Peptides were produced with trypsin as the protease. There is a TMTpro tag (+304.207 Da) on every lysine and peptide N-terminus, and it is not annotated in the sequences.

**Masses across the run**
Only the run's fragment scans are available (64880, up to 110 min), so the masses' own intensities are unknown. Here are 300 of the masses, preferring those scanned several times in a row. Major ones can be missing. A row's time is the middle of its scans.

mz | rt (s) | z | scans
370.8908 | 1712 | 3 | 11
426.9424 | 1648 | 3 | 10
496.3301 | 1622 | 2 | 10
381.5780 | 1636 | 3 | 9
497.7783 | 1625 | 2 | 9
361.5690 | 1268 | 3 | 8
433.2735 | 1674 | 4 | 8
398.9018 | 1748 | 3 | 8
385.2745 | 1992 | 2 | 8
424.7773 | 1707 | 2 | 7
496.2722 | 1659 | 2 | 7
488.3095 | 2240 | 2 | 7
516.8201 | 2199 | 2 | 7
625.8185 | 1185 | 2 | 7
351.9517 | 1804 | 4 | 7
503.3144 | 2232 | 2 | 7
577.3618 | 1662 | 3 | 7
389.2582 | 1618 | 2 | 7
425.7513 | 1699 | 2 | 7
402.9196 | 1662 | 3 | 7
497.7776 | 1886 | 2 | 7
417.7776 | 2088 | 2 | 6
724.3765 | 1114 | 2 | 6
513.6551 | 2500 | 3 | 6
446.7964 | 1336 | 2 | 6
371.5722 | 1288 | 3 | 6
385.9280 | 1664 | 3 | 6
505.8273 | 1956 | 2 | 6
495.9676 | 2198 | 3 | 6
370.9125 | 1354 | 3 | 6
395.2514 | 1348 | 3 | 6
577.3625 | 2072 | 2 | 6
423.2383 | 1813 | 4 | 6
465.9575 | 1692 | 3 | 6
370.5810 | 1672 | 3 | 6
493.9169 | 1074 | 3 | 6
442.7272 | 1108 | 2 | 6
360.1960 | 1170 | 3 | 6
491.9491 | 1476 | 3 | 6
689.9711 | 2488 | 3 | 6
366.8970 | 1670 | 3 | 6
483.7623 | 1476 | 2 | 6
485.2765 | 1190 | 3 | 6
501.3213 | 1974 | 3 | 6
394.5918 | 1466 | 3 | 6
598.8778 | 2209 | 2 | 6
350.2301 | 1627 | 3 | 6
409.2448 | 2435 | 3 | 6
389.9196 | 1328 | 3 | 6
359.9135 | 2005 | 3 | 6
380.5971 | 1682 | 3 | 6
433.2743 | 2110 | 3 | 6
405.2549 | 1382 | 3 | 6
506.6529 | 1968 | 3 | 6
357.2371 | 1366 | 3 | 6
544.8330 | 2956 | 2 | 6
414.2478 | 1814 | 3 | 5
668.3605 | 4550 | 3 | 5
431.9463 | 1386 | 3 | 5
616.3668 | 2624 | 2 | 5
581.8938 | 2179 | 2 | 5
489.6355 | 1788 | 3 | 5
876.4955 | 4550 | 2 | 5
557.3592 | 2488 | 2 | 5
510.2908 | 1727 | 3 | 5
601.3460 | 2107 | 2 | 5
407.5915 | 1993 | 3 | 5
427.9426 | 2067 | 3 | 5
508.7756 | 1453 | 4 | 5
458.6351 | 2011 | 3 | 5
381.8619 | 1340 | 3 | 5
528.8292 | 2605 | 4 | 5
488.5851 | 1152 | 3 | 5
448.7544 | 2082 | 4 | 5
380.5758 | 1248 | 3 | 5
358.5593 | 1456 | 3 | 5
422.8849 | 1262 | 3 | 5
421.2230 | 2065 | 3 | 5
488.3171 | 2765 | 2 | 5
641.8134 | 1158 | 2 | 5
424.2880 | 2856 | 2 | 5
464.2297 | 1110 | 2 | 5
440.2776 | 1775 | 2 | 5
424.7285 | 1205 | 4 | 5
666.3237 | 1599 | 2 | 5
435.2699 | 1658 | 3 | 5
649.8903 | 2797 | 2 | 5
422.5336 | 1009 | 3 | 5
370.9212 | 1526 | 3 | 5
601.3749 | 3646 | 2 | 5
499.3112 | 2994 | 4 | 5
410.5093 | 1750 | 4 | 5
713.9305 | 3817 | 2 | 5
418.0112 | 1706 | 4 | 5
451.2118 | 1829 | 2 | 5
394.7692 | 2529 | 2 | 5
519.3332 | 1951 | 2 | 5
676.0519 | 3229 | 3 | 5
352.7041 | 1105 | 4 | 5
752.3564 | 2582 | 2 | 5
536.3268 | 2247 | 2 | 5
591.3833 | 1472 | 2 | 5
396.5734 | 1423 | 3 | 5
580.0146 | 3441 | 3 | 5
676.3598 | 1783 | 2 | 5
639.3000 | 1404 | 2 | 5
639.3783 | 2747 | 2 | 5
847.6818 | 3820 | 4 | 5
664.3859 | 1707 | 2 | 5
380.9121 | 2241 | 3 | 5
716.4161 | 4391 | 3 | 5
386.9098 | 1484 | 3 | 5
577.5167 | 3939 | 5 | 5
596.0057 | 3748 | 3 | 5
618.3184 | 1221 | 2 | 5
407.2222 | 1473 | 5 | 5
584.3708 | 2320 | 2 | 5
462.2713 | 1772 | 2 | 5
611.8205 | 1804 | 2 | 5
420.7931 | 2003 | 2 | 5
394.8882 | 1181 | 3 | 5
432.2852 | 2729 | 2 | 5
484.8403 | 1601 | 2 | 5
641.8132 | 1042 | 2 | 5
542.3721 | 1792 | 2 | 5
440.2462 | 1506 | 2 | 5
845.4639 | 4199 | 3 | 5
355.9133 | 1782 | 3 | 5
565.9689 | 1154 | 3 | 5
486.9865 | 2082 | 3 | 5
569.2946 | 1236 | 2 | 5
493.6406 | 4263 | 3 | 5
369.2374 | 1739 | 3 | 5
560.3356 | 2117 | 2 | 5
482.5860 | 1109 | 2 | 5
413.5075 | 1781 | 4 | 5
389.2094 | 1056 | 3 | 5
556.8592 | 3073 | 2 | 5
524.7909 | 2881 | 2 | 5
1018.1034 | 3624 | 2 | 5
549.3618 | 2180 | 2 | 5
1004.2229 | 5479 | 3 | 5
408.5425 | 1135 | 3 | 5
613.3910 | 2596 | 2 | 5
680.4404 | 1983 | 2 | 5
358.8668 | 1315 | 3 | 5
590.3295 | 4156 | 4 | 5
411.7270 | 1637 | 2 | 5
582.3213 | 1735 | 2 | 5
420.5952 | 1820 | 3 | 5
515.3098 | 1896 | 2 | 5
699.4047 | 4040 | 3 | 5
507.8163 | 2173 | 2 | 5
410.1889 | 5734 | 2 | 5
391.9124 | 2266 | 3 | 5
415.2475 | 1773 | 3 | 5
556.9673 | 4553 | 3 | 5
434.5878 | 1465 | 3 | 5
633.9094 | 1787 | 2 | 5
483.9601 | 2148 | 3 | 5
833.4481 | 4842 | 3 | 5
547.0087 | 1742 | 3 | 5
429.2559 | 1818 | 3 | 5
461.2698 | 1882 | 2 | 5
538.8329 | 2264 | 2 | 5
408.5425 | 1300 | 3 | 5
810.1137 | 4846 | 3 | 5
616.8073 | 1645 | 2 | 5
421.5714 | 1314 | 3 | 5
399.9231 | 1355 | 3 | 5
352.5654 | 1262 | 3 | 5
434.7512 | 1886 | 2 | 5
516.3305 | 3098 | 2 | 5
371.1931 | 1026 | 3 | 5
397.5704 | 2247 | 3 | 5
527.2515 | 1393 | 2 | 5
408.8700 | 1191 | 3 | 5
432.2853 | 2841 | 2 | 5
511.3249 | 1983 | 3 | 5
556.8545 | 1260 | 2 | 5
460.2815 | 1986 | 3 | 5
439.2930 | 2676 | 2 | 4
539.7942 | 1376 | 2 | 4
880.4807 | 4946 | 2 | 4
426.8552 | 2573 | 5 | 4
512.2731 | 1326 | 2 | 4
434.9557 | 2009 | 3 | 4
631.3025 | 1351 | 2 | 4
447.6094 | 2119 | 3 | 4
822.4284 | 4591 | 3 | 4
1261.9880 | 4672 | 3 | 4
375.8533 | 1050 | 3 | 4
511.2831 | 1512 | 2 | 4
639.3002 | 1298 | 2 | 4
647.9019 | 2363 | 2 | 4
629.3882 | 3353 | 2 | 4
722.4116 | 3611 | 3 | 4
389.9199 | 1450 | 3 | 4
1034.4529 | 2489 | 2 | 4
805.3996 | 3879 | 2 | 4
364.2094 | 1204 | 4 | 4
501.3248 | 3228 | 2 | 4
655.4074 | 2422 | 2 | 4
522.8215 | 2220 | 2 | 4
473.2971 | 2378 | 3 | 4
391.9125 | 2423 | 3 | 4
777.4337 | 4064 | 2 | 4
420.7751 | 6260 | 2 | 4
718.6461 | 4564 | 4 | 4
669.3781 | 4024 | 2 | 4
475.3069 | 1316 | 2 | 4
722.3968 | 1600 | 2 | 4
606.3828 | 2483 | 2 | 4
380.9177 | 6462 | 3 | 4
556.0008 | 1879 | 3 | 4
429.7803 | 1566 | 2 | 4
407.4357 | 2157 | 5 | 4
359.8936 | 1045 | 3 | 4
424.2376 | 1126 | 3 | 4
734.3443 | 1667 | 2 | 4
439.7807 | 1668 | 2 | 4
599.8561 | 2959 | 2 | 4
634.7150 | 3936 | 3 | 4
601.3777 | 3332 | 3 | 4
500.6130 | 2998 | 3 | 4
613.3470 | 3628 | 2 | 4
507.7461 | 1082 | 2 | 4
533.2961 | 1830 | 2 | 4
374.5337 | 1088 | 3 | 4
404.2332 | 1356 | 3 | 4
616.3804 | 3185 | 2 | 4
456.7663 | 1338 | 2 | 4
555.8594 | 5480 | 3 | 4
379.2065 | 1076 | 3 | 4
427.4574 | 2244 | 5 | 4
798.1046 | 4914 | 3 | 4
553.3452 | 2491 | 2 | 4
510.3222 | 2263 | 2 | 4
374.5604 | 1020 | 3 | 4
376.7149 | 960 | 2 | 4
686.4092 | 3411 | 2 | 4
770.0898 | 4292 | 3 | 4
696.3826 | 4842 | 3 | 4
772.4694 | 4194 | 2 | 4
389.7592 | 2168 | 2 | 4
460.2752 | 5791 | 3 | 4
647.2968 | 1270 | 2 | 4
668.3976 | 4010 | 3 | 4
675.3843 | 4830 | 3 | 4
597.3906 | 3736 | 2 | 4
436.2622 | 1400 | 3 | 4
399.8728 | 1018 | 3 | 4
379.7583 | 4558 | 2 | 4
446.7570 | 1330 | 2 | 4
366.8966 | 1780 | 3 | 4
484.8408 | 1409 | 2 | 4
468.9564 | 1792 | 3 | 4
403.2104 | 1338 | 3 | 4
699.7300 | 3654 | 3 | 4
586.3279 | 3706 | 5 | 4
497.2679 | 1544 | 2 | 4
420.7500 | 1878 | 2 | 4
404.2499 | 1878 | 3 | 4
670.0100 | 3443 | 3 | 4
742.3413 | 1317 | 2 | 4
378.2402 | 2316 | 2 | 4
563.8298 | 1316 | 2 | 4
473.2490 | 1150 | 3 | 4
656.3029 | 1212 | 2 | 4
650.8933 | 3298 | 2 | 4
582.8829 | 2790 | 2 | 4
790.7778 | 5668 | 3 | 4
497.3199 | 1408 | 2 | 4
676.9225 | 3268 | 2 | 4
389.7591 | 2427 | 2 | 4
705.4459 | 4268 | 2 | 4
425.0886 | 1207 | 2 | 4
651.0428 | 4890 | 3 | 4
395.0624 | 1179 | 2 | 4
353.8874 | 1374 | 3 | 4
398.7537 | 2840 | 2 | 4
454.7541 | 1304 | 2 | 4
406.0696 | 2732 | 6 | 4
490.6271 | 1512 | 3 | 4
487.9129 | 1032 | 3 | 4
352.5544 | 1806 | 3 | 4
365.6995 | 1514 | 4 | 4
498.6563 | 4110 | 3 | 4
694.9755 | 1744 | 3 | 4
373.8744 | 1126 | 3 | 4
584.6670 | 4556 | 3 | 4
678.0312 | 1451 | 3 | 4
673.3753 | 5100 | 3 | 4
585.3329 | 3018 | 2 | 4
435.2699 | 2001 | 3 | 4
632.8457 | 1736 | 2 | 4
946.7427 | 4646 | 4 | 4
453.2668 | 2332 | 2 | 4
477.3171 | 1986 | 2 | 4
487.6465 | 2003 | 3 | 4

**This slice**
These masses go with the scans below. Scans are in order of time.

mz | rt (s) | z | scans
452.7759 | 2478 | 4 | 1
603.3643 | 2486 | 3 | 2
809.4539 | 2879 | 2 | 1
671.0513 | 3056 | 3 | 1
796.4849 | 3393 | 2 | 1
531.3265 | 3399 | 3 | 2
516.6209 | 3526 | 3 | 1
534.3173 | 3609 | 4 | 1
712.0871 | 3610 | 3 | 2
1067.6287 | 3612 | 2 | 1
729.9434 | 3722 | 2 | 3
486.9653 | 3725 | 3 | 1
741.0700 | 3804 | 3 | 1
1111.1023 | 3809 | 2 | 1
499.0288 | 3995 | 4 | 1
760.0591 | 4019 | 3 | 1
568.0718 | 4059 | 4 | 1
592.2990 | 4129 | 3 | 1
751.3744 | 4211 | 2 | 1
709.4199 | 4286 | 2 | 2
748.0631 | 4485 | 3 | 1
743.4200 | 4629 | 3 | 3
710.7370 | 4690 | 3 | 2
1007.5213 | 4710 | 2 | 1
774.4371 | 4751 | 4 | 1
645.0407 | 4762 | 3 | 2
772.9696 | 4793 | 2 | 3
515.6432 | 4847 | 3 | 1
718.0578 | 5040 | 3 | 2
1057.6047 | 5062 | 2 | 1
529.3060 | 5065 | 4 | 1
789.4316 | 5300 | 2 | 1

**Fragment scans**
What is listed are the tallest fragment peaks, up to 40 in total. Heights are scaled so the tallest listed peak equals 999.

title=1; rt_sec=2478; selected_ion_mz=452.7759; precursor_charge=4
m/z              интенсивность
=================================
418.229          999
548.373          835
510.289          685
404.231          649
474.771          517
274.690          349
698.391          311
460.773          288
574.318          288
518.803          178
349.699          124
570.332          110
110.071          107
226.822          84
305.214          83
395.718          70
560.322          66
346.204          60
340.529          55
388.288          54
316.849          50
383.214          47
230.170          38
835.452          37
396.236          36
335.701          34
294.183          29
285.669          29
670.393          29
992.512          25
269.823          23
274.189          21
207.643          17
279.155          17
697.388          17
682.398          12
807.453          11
Proposed sequence: HQQHLAQLPK, 99%
Fragment assignments:
mz,ion
110.071,imm. H
274.690,y2^2
279.155,b4^3
285.669,b2^2
305.214,whole tag
316.849,b5^3
340.529,b6^3
349.699,b3^2
383.214,b7^3
418.229,b4^2
474.771,b5^2
510.289,b6^2
548.373,y2
570.332,b2
574.318,b7^2
670.393,a3
698.391,b3
807.453,a4
835.452,b4

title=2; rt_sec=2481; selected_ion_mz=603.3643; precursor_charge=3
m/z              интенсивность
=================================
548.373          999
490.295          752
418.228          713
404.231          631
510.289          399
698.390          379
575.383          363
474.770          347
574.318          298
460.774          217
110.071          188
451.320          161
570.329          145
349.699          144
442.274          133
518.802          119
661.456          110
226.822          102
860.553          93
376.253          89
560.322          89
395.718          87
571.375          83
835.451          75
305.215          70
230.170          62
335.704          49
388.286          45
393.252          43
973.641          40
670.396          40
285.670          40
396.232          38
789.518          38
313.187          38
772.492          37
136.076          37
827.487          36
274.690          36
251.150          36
The same neutral mass as scan 1, at another charge and at about the same time. Recurring here: that scan's b3^2, b4, b4^2, b5^2, b6^2, b7^2, y2 and y2^2.
Proposed sequence: HQQHLAQLPK, 99%
Fragment assignments:
mz,ion
110.071,imm. H
251.150,int HL
274.690,y2^2
285.670,b2^2
305.215,whole tag
313.187,int LAQ
349.699,b3^2
418.228,b4^2
442.274,b1
451.320,y1
474.770,b5^2
510.289,b6^2
548.373,y2
570.329,b2
574.318,b7^2
661.456,y3
670.396,a3
698.390,b3
772.492,y4-NH3
789.518,y4
835.451,b4
860.553,y5
973.641,y6

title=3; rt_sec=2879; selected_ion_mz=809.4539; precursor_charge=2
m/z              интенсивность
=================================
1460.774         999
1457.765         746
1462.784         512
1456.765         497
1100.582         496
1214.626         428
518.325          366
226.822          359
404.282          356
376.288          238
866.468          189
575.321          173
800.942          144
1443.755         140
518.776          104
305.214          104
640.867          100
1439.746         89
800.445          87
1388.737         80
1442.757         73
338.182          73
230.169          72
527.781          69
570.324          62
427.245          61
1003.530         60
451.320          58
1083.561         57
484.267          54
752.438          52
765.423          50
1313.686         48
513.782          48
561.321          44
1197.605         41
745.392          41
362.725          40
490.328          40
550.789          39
Proposed sequence: VNPHTNSLIYR, 99%
Fragment assignments:
mz,ion
305.214,whole tag
338.182,y2
376.288,a1
404.282,b1
427.245,b5^2
484.267,b6^2
490.328,a2
518.325,b2
518.776,b7-H2O^2
527.781,b7^2
575.321,b8-H2O^2
640.867,b9^2
752.438,b4
765.423,y6
800.445,prec-H2O^2
800.942,prec-NH3^2
866.468,y7
1003.530,y8
1083.561,y9-NH3
1100.582,y9
1197.605,y10-NH3
1214.626,y10

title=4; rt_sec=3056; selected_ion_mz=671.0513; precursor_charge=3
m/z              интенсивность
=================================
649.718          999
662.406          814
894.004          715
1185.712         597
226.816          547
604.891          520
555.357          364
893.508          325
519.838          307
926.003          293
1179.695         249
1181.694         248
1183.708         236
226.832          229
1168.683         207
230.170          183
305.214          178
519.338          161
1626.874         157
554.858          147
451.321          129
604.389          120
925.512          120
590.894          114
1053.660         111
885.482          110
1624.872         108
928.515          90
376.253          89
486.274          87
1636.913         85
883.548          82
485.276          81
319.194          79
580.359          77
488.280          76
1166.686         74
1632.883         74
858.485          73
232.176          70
Proposed sequence: M[Oxidation]KELSSMEK, 45% / MKELSSM[Oxidation]EK, 45%
Fragment assignments (best match):
mz,ion
305.214,whole tag
451.321,y1
580.359,y2
649.718,prec-CH4SO^3
885.482,y5

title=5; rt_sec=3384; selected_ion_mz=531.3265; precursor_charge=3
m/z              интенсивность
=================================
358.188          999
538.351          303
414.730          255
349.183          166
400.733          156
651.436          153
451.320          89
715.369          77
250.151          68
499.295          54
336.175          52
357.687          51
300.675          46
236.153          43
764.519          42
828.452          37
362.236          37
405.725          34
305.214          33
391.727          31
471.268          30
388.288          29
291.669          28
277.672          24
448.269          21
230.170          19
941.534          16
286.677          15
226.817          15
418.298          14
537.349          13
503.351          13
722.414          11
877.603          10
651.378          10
Proposed sequence: GHTDLLISK, 99%
Fragment assignments:
mz,ion
250.151,b2^2
291.669,b3-H2O^2
300.675,b3^2
305.214,whole tag
349.183,b4-H2O^2
358.188,b4^2
362.236,b1
405.725,b5-H2O^2
414.730,b5^2
451.320,y1
471.268,b6^2
499.295,b2
538.351,y2
651.436,y3
715.369,b4
764.519,y4
828.452,b5
877.603,y5
941.534,b6

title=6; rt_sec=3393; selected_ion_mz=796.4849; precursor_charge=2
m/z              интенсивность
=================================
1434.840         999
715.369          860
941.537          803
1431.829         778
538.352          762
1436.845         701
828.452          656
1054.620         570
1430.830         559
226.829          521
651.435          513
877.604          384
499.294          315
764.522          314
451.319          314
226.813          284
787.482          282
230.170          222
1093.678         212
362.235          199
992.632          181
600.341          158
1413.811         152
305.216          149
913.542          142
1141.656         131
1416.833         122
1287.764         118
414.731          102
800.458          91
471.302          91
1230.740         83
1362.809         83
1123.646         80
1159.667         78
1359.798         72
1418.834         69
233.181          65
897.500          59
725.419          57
The same neutral mass as scan 5, at another charge and at about the same time. Shared peaks include that scan's b5, b5^2, b6, y1, y2, y3, y4 and y5.
Proposed sequence: GHTDLLISK, 99%
Fragment assignments:
mz,ion
305.216,whole tag
362.235,b1
414.731,b5^2
451.319,y1
471.302,a2
499.294,b2
538.352,y2
600.341,b3
651.435,y3
715.369,b4
764.522,y4
787.482,prec-H2O^2
800.458,a5
828.452,b5
877.604,y5
913.542,a6
941.537,b6
992.632,y6
1054.620,b7
1093.678,y7
1123.646,b8-H2O
1141.656,b8
1230.740,y8

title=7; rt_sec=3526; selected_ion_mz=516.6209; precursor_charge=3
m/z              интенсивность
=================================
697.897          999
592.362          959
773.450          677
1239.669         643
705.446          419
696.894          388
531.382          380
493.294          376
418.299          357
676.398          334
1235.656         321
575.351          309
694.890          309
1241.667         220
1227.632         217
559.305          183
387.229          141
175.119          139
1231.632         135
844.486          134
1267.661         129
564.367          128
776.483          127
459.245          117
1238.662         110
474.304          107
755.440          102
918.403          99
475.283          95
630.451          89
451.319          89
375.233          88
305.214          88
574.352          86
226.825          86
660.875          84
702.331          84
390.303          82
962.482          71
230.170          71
Proposed sequence: ILVTDQDFHR, 90%
Fragment assignments:
mz,ion
175.119,y1
305.214,whole tag
390.303,a1
418.299,b1
459.245,y3
531.382,b2
630.451,b3
702.331,y5
918.403,y7
Another precursor seems to contribute: STVLAPTTVVTR, charge 3, m/z 516.98; its peaks: y3 375.233, y4 474.304, b2 493.294, y5 575.351, b3 592.362, y6 676.398, b4 705.446, y7 773.450, b5 776.483, y8 844.486

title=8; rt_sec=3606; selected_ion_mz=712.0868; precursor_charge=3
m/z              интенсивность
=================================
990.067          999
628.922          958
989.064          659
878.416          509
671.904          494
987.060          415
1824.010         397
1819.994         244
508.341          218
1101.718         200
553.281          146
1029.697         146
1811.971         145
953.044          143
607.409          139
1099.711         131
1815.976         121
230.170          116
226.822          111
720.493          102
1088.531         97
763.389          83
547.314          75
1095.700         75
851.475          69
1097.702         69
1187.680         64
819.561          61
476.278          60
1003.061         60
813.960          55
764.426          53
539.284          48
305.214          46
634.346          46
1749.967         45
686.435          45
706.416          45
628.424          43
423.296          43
Proposed sequence: GNASEDARPIVLVGK, 99%
Fragment assignments:
mz,ion
305.214,whole tag
423.296,int PIVL
476.278,b2
508.341,y2
547.314,b3
553.281,b8^2
607.409,y3
628.922,y9^2
634.346,b4
686.435,y10^2
706.416,prec-NH3^3
720.493,y4
763.389,b5
764.426,b12^2
813.960,b13^2
819.561,y5
878.416,b6
1029.697,y7
1088.531,b8-NH3

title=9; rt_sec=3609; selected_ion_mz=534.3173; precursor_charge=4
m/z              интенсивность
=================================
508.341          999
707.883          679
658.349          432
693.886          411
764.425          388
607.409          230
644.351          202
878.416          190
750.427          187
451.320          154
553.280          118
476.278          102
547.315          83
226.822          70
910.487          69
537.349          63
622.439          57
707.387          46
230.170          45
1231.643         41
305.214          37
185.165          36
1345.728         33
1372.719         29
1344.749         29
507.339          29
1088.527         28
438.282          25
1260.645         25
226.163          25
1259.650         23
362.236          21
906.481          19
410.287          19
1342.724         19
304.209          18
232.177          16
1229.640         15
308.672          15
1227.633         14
Same neutral mass as scan 8, at another charge and at about the same time. Shared peaks include that scan's b2, b3, b6, b8^2, b12^2, y2 and y3.
Proposed sequence: GNASEDARPIVLVGK, 99%
Fragment assignments:
mz,ion
226.163,y1^2
304.209,y3^2
305.214,whole tag
362.236,b1
410.287,y5^2
438.282,int ARPI
451.320,y1
476.278,b2
508.341,y2
547.315,b3
553.280,b8^2
607.409,y3
658.349,b10^2
707.883,b11^2
764.425,b12^2
878.416,b6
1088.527,b8-NH3

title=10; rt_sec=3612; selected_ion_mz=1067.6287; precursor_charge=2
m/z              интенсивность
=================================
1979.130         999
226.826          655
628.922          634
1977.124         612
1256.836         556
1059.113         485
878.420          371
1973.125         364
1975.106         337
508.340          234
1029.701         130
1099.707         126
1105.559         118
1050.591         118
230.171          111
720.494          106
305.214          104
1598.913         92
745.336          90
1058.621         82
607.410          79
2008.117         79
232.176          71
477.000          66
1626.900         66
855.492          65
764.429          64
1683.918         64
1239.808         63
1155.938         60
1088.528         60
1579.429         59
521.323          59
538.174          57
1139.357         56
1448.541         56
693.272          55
Same neutral mass as scan 9, at another charge and at about the same time. Recurring here: that scan's b6, b12^2, y2 and y3.
Proposed sequence: GNASEDARPIVLVGK, 90%
Fragment assignments:
mz,ion
305.214,whole tag
508.340,y2
607.410,y3
628.922,y9^2
720.494,y4
764.429,b12^2
878.420,b6
1029.701,y7
1058.621,prec-H2O^2
1059.113,prec-NH3^2
1088.528,b8-NH3
1105.559,b8
1239.808,y9-NH3
1256.836,y9
1598.913,a13
1626.900,b13
1683.918,b14

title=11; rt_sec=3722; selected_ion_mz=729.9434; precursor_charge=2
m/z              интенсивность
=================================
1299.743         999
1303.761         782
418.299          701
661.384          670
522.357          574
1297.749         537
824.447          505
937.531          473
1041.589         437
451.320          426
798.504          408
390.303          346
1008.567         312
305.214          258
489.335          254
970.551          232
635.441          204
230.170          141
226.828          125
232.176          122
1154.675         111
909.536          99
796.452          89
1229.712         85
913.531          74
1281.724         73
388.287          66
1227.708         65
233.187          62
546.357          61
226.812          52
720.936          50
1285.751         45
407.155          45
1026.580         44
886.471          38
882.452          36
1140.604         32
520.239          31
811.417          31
Proposed sequence: IAGDYIAK, 99%
Fragment assignments:
mz,ion
305.214,whole tag
390.303,a1
407.155,int AGDY
418.299,b1
451.320,y1
489.335,b2
522.357,y2
546.357,b3
635.441,y3
661.384,b4
720.936,prec-H2O^2
796.452,a5
798.504,y4
824.447,b5
909.536,a6
913.531,y5
937.531,b6
970.551,y6
1008.567,b7
1041.589,y7

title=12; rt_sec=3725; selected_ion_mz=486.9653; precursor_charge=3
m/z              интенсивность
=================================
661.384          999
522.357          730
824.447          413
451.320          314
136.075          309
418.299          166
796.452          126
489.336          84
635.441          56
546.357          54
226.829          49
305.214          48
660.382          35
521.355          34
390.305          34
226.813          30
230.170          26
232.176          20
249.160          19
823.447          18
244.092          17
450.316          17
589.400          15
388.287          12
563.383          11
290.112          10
The same neutral mass as scan 11, at another charge and at about the same time. Shared peaks include that scan's b1, b2, b3, b4, b5, y1, y2 and y3.
Proposed sequence: IAGDYIAK, 99%
Fragment assignments:
mz,ion
136.075,imm. Y
244.092,int AGD
305.214,whole tag
390.305,a1
418.299,b1
451.320,y1
489.336,b2
522.357,y2
546.357,b3
635.441,y3
661.384,b4
796.452,a5
824.447,b5

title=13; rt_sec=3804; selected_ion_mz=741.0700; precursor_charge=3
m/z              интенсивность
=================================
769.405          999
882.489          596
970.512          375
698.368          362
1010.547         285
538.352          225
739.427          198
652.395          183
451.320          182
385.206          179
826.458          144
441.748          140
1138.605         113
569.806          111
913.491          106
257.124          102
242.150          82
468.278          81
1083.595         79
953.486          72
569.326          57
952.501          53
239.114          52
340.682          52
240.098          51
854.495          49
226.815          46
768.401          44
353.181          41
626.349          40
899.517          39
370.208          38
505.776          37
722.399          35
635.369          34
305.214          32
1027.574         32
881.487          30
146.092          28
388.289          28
Proposed sequence: YTEALQQIGSSSNSK, 99%
Fragment assignments:
mz,ion
242.150,int LQ
257.124,int QQ
305.214,whole tag
370.208,int LQQ
451.320,y1
468.278,b1
538.352,y2
569.326,b2
635.369,y3-NH3
652.395,y3
698.368,b3
722.399,y4-NH3
739.427,y4
769.405,b4
826.458,y5
854.495,a5
882.489,b5
913.491,y6
952.501,y7-H2O
953.486,y7-NH3
970.512,y7
1010.547,b6
1083.595,y8
1138.605,b7

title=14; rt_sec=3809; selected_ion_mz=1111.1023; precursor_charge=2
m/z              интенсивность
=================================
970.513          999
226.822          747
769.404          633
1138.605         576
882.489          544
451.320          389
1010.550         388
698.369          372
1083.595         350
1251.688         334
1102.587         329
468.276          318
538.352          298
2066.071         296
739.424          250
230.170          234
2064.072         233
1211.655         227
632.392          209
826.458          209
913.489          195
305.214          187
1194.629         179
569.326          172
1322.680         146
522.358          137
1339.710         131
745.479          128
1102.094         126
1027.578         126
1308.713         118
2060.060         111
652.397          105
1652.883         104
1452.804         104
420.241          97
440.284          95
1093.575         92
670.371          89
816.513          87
Same neutral mass as scan 13, at another charge and at about the same time. Recurring here: scan 13's y1, y2, y3, y4, y5, y6, y7 and y8.
Proposed sequence: YTEALQQIGSSSNSK, 99%
Fragment assignments:
mz,ion
305.214,whole tag
440.284,a1
451.320,y1
468.276,b1
538.352,y2
569.326,b2
652.397,y3
698.369,b3
739.424,y4
769.404,b4
826.458,y5
882.489,b5
913.489,y6
970.513,y7
1010.550,b6
1083.595,y8
1102.094,prec-H2O^2
1102.587,prec-NH3^2
1138.605,b7
1194.629,y9-NH3
1211.655,y9
1251.688,b8
1308.713,b9
1322.680,y10-NH3
1339.710,y10
1452.804,y11
1652.883,y13

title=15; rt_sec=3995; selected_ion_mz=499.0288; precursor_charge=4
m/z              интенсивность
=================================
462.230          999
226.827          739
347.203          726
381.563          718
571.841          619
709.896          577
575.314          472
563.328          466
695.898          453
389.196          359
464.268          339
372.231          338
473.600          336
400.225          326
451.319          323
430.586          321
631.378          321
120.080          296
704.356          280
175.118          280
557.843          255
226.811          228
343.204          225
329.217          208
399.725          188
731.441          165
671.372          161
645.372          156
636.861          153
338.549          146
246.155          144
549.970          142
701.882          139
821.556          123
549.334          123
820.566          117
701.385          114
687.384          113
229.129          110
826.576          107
Proposed sequence: RRPLWEFEIDTAR, 99%
Fragment assignments:
mz,ion
120.080,imm. F
175.118,y1
229.129,y2-NH3
246.155,y2
338.549,b5^3
347.203,y3
381.563,b6^3
430.586,b7^3
462.230,y4
473.600,b8^3
563.328,b6-NH3^2
571.841,b6^2
575.314,y5
636.861,b7-NH3^2
645.372,b7^2
701.385,b8-NH3^2
701.882,b8-NH3^2 13C
704.356,y6
709.896,b8^2

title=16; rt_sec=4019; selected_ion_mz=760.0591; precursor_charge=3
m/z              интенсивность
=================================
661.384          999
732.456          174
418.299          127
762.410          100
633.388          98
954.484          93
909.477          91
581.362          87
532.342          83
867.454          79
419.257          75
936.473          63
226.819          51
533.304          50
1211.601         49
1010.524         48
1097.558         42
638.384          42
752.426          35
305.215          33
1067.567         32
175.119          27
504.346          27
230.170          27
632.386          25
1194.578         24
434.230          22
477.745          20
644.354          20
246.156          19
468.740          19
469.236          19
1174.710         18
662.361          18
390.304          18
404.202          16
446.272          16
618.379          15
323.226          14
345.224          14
Proposed sequence: LYGNDSLNSTFTQSTVAR, 99%
Fragment assignments:
mz,ion
175.119,y1
246.156,y2
305.215,whole tag
345.224,y3
390.304,a1
418.299,b1
446.272,y4
533.304,y5
581.362,b2
638.384,b3
752.426,b4
762.410,y7
867.454,b5
909.477,y8
936.473,b6-H2O
954.484,b6
1010.524,y9
1067.567,b7
1097.558,y10
1194.578,y11-NH3
1211.601,y11

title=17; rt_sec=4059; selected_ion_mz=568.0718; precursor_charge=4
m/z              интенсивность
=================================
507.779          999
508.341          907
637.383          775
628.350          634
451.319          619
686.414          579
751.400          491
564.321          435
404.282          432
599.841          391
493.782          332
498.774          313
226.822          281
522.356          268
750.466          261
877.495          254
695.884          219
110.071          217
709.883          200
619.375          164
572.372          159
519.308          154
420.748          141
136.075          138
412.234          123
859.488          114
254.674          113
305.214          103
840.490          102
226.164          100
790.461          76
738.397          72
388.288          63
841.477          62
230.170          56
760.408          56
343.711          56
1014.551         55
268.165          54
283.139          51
Proposed sequence: VDIGTSHIAGYTLEGK, 99%
Fragment assignments:
mz,ion
110.071,imm. H
136.075,imm. Y
226.164,y1^2
254.674,y2^2
305.214,whole tag
404.282,b1
451.319,y1
498.774,b7-H2O^2
507.779,b7^2
508.341,y2
519.308,b2
564.321,b8^2
599.841,b9^2
619.375,y3-H2O
628.350,b10^2
637.383,y3
709.883,b11^2
750.466,y4
751.400,b12-H2O^2
760.408,b12^2
790.461,b5
859.488,b6-H2O
877.495,b6
1014.551,b7

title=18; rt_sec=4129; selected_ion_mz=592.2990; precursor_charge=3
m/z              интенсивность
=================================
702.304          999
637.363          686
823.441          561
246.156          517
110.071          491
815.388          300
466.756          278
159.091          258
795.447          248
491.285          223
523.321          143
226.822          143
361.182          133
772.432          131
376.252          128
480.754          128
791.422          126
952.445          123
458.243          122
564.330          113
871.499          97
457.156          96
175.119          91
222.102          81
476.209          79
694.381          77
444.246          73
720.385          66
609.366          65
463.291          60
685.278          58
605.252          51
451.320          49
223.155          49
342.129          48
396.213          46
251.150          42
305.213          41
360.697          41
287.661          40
Proposed sequence: AFNWHLPEDDAR, 99%
Fragment assignments:
mz,ion
110.071,imm. H
159.091,imm. W
175.119,y1
223.155,int HL-CO
246.156,y2
251.150,int HL
305.213,whole tag
342.129,int PED
361.182,y3
376.252,b1
457.156,int PEDD
476.209,y4
480.754,b5^2
523.321,b2
605.252,y5
609.366,a3
637.363,b3
685.278,y6-NH3
702.304,y6
795.447,a4
815.388,y7
823.441,b4
952.445,y8

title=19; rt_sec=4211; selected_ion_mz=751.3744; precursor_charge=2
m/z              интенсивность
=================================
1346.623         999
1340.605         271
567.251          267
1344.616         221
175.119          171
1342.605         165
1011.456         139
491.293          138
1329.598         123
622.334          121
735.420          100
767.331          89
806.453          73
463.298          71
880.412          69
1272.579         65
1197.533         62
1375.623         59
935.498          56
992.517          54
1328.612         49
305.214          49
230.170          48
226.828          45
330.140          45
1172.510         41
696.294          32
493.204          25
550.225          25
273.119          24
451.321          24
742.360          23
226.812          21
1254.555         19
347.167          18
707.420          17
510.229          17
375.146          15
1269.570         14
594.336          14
Proposed sequence: WMIAEGYGDR, 99%
Fragment assignments:
mz,ion
175.119,y1
273.119,y2-NH3
305.214,whole tag
330.140,y3-NH3
347.167,y3
463.298,a1
491.293,b1
493.204,y4-NH3
510.229,y4
550.225,y5-NH3
567.251,y5
594.336,a2
622.334,b2
696.294,y6
707.420,a3
735.420,b3
767.331,y7
806.453,b4
880.412,y8
935.498,b5
992.517,b6
1011.456,y9

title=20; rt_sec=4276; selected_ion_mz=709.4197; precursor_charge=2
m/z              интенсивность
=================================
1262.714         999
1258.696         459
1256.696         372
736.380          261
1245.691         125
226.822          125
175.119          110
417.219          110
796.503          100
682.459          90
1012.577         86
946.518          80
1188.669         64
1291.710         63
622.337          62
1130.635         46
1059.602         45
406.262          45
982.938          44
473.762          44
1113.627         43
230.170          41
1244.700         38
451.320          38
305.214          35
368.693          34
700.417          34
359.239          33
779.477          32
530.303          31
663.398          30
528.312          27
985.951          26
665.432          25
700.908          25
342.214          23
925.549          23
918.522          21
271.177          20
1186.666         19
Proposed sequence: TSENPLLALR, 99%
Fragment assignments:
mz,ion
175.119,y1
271.177,y2-NH3
305.214,whole tag
342.214,y3-NH3
359.239,y3
406.262,b1
622.337,b3
665.432,y6-NH3
682.459,y6
700.417,prec-H2O^2
700.908,prec-NH3^2
736.380,b4
779.477,y7-NH3
796.503,y7
918.522,a6
925.549,y8
946.518,b6
1012.577,y9
1059.602,b7
1130.635,b8

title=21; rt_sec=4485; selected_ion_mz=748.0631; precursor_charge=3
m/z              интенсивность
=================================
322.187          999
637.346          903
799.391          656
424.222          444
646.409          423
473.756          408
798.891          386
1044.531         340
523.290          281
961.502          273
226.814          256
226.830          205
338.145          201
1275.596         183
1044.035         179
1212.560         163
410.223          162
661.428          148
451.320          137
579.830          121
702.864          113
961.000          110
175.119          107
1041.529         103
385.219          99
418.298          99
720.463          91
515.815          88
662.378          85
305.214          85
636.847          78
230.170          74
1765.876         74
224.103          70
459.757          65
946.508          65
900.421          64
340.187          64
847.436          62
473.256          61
Proposed sequence: LLDIRDPSQAYSAADFR, 90%
Fragment assignments:
mz,ion
175.119,y1
305.214,whole tag
322.187,y2
385.219,int DIR
418.298,b1
515.815,b6^2
646.409,b3
798.891,y14^2
799.391,y14^2 13C
900.421,y8
961.000,b15^2
1212.560,y11

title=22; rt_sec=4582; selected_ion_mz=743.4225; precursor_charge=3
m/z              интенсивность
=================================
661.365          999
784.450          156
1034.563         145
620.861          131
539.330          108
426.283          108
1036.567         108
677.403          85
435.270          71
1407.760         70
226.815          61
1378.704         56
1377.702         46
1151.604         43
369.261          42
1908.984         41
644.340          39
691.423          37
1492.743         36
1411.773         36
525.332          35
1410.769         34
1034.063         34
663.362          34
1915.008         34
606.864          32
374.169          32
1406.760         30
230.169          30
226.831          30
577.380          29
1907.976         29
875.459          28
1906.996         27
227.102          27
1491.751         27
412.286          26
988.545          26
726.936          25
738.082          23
Proposed sequence: KNPEYLVDPEFLR, 99%
Fragment assignments:
mz,ion
227.102,int PE
369.261,b1^2
374.169,int PEF
426.283,b2^2
435.270,y3
539.330,b4^2
620.861,b5^2
644.340,y5-NH3
661.365,y5
677.403,b6^2
726.936,b7^2
784.450,b8^2
875.459,y7
988.545,y8
1151.604,y9
1377.702,y11
1378.704,y11 13C
1491.751,y12
1492.743,y12 13C

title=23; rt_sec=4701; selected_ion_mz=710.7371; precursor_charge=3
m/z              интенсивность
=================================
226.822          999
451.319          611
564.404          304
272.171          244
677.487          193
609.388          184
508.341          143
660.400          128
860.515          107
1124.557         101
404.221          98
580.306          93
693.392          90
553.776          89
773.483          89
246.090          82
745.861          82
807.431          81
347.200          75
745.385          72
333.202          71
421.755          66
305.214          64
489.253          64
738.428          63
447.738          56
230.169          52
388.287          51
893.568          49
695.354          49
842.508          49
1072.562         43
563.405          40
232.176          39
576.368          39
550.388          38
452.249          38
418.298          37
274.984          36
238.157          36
Proposed sequence: M[Oxidation]QLNSTEISELIK, 99%
Fragment assignments:
mz,ion
305.214,whole tag
451.319,y1
452.249,b1
564.404,y2
580.306,b2
677.487,y3
693.392,b3
807.431,b4
893.568,y5
1124.557,b7

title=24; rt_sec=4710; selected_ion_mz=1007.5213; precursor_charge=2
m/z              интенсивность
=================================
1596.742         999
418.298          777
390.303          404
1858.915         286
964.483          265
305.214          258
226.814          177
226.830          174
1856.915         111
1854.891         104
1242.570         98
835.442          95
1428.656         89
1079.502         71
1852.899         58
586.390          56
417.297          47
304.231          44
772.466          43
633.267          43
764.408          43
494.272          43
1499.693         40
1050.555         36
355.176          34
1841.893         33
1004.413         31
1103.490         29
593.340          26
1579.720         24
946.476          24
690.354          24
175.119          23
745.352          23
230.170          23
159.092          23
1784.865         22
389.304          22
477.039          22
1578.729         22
Proposed sequence: IPAWYDEAGNVYVGR, 99%
Fragment assignments:
mz,ion
159.092,imm. W
175.119,y1
305.214,whole tag
355.176,int PAW
390.303,a1
418.298,b1
494.272,y4
586.390,b3
593.340,y5
633.267,int PAWYD
690.354,y6-NH3
764.408,y7
772.466,b4
835.442,y8
946.476,y9-H2O
964.483,y9
1050.555,b6
1079.502,y10
1242.570,y11
1428.656,y12
1499.693,y13
1578.729,y14-H2O
1579.720,y14-NH3
1596.742,y14

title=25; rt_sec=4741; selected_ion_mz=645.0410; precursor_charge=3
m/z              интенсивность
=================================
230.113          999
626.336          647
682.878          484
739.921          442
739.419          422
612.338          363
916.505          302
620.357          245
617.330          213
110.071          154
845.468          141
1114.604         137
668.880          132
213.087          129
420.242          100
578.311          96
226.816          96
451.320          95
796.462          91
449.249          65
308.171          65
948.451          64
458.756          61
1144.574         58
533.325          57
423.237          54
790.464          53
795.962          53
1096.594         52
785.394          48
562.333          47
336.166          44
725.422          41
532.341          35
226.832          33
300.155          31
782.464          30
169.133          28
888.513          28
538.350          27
Proposed sequence: DISPQAPTHILIIPN, 99%
Fragment assignments:
mz,ion
110.071,imm. H
213.087,y2-NH3
230.113,y2
336.166,int PTH
420.242,b1
449.249,int PTHI
533.325,b2
562.333,int PTHIL
617.330,b9-H2O^2
620.357,b3
626.336,b9^2
682.878,b10^2
739.419,b11^2
739.921,b11^2 13C
795.962,b12^2
796.462,b12^2 13C
845.468,b5
888.513,a6
916.505,b6
1096.594,b8-H2O
1114.604,b8

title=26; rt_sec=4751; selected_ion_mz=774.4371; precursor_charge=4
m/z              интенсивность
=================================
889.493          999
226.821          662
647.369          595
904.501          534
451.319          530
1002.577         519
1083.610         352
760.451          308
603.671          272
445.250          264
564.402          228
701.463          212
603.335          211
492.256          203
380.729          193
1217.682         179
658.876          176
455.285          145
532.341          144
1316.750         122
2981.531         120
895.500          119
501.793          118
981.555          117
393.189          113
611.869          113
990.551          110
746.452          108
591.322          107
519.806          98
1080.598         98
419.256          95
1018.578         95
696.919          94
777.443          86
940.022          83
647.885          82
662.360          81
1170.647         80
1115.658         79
Proposed sequence: NIDIELITAPGTHVVAQTTDHIK, 99%
Fragment assignments:
mz,ion
393.189,int PGTH
419.256,b1
451.319,y1
492.256,int PGTHV
532.341,b2
564.402,y2
591.322,int PGTHVV
603.335,y14^3
603.671,y14^3 13C
647.369,b3
658.876,y9^2
701.463,y3
760.451,b4
889.493,b5
895.500,y14-H2O^2
904.501,y14^2
940.022,y15^2
990.551,y16^2
1002.577,b6
1018.578,y6
1080.598,b18-H2O^2
1115.658,b7
1217.682,y8
1316.750,y9

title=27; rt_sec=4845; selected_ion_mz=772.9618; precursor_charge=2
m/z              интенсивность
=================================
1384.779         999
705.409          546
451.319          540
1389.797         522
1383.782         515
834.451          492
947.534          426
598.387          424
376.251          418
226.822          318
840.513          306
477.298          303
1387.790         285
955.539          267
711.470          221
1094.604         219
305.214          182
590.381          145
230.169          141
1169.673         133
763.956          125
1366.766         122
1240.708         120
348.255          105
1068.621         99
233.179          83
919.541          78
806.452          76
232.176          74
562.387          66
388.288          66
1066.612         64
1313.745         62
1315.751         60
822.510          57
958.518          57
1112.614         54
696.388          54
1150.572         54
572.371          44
Proposed sequence: ATIDELFK, 99%
Fragment assignments:
mz,ion
305.214,whole tag
348.255,a1
376.251,b1
451.319,y1
477.298,b2
562.387,a3
572.371,b3-H2O
590.381,b3
598.387,y2
705.409,b4
711.470,y3
763.956,prec-H2O^2
806.452,a5
822.510,y4-H2O
834.451,b5
840.513,y4
919.541,a6
947.534,b6
955.539,y5
1066.612,a7
1068.621,y6
1094.604,b7
1169.673,y7

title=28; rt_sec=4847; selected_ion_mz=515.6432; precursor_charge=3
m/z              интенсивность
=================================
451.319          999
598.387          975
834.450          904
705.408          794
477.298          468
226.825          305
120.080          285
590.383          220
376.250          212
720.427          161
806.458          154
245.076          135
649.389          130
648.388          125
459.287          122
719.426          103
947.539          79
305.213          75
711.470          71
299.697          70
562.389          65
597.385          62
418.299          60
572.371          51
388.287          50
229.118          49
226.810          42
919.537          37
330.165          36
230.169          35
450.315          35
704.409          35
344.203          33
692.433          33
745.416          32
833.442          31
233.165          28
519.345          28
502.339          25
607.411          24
Same neutral mass as scan 27, at another charge and at about the same time. Shared peaks include scan 27's b2, b3, b4, b5, b6, y1, y2 and y3.
Proposed sequence: ATIDELFK, 99%
Fragment assignments:
mz,ion
120.080,imm. F
229.118,int ID
245.076,int DE
299.697,y2^2
305.213,whole tag
330.165,int TID
376.250,b1
451.319,y1
459.287,b2-H2O
477.298,b2
562.389,a3
572.371,b3-H2O
590.383,b3
598.387,y2
705.408,b4
711.470,y3
806.458,a5
834.450,b5
919.537,a6
947.539,b6

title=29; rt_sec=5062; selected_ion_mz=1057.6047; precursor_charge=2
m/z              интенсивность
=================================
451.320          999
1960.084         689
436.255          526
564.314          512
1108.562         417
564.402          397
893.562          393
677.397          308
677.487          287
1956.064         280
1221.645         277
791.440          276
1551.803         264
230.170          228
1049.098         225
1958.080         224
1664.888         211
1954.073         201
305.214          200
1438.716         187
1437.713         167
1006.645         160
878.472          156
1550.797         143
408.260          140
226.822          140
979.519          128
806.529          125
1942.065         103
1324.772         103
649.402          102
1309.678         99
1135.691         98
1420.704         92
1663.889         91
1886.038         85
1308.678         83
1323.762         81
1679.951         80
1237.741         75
Compared with scan 23, this peptide measures about 15.99 Da lighter. Shared peaks include that scan's y1, y2, y3 and y5. Moved by the same mass: scan 23's b1 to 436.255, b2 to 564.314, b3 to 677.397, b4 to 791.440, b7 to 1108.562.
Proposed sequence: MQLNSTEISELIK, 99%
Fragment assignments:
mz,ion
305.214,whole tag
408.260,a1
436.255,b1
451.320,y1
564.314,b2
564.402,y2
649.402,a3
677.397,b3
677.487,y3
791.440,b4
806.529,y4
878.472,b5
893.562,y5
979.519,b6
1006.645,y6
1049.098,prec-NH3^2
1108.562,b7
1135.691,y7
1221.645,b8
1308.678,b9
1309.678,b9 13C
1323.762,y9
1324.772,y9 13C
1420.704,b10-NH3
1437.713,b10
1438.716,b10 13C
1550.797,b11
1551.803,b11 13C
1663.889,b12

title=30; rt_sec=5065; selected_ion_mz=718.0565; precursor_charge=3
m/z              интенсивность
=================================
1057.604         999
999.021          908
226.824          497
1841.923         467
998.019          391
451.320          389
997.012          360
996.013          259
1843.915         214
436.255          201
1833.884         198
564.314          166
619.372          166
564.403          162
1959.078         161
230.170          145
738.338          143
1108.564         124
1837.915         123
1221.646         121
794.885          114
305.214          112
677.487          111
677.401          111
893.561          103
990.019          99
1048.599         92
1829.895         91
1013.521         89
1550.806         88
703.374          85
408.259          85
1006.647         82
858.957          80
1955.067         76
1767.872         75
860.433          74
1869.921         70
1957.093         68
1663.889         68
Compared with scan 29, this peptide measures about 37.95 Da heavier. The peaks in common include that scan's b1, b2, b3, b7, b8, y1, y2 and y3.
Proposed sequence: MQLNSTEISELIK with a potassium ion in place of a proton (+37.956 Da) (unlocalised), 90%
Fragment assignments:
mz,ion
305.214,whole tag
408.259,a1
436.255,b1
451.320,y1
564.314,b2
564.403,y2
677.401,b3
677.487,y3
858.957,y12^2
1108.564,b7
1221.646,b8

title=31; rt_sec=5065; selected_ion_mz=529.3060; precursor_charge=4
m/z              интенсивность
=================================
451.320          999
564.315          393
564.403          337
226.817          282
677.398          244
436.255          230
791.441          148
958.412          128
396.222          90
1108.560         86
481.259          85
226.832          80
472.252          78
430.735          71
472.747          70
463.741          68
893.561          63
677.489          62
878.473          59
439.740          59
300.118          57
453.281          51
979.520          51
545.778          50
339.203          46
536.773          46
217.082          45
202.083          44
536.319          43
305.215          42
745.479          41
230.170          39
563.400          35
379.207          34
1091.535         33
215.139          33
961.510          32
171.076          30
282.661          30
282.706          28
The same neutral mass as scan 29, in a different charge state and at about the same time. Recurring here: that scan's b4, b5, b6, b7, y1, y2, y3 and y5.
Proposed sequence: MQLNSTEISELIK, 99%
Fragment assignments:
mz,ion
202.083,int NS
217.082,int SE
282.706,y2^2
305.215,whole tag
436.255,b1
451.320,y1
536.319,a2
564.315,b2
564.403,y2
677.398,b3
677.489,y3
791.441,b4
878.473,b5
893.561,y5
961.510,b6-H2O
979.520,b6
1091.535,b7-NH3
1108.560,b7

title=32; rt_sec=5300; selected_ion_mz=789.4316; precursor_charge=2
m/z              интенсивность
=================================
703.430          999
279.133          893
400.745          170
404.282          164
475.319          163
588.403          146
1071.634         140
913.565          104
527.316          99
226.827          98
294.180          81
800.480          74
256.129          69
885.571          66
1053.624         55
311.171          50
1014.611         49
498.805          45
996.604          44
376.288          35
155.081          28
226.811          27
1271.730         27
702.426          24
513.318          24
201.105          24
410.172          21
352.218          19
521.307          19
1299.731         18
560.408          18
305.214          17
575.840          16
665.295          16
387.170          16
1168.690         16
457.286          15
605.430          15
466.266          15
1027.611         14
Proposed sequence: VALDPLTGPMPY, 99%
Fragment assignments:
mz,ion
155.081,int GP
256.129,int TGP
279.133,y2
305.214,whole tag
376.288,a1
387.170,int TGPM
404.282,b1
410.172,y3
466.266,int PLTGP
475.319,b2
560.408,a3
588.403,b3
665.295,y6
703.430,b4
800.480,b5
885.571,a6
913.565,b6
996.604,b7-H2O
1014.611,b7
1053.624,b8-H2O
1071.634,b8
1168.690,b9
1271.730,a10
1299.731,b10

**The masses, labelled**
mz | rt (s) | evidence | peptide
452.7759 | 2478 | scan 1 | HQQHLAQLPK
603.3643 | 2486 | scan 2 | HQQHLAQLPK
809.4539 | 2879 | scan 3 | VNPHTNSLIYR
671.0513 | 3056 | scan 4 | M[Oxidation]KELSSMEK (site uncertain)
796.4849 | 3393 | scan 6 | GHTDLLISK
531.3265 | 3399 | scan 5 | GHTDLLISK
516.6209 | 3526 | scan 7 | ILVTDQDFHR
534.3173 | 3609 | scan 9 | GNASEDARPIVLVGK
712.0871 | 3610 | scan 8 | GNASEDARPIVLVGK
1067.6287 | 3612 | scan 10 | GNASEDARPIVLVGK
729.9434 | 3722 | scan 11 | IAGDYIAK
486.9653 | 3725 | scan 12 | IAGDYIAK
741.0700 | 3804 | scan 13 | YTEALQQIGSSSNSK
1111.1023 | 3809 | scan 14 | YTEALQQIGSSSNSK
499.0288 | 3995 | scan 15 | RRPLWEFEIDTAR
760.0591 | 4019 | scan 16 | LYGNDSLNSTFTQSTVAR
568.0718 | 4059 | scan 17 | VDIGTSHIAGYTLEGK
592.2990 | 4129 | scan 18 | AFNWHLPEDDAR
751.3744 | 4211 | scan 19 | WMIAEGYGDR
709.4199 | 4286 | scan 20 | TSENPLLALR
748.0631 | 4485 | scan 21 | LLDIRDPSQAYSAADFR
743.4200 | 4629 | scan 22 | KNPEYLVDPEFLR
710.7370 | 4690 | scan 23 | M[Oxidation]QLNSTEISELIK
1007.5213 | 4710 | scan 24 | IPAWYDEAGNVYVGR
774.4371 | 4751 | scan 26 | NIDIELITAPGTHVVAQTTDHIK
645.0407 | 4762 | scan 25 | DISPQAPTHILIIPN
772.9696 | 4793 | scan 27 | ATIDELFK
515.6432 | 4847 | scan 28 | ATIDELFK
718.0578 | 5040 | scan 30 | MQLNSTEISELIK, carrying a potassium ion in place of a proton (+37.956 Da) at an undetermined site
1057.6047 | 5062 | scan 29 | MQLNSTEISELIK
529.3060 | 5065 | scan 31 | MQLNSTEISELIK
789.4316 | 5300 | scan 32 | VALDPLTGPMPY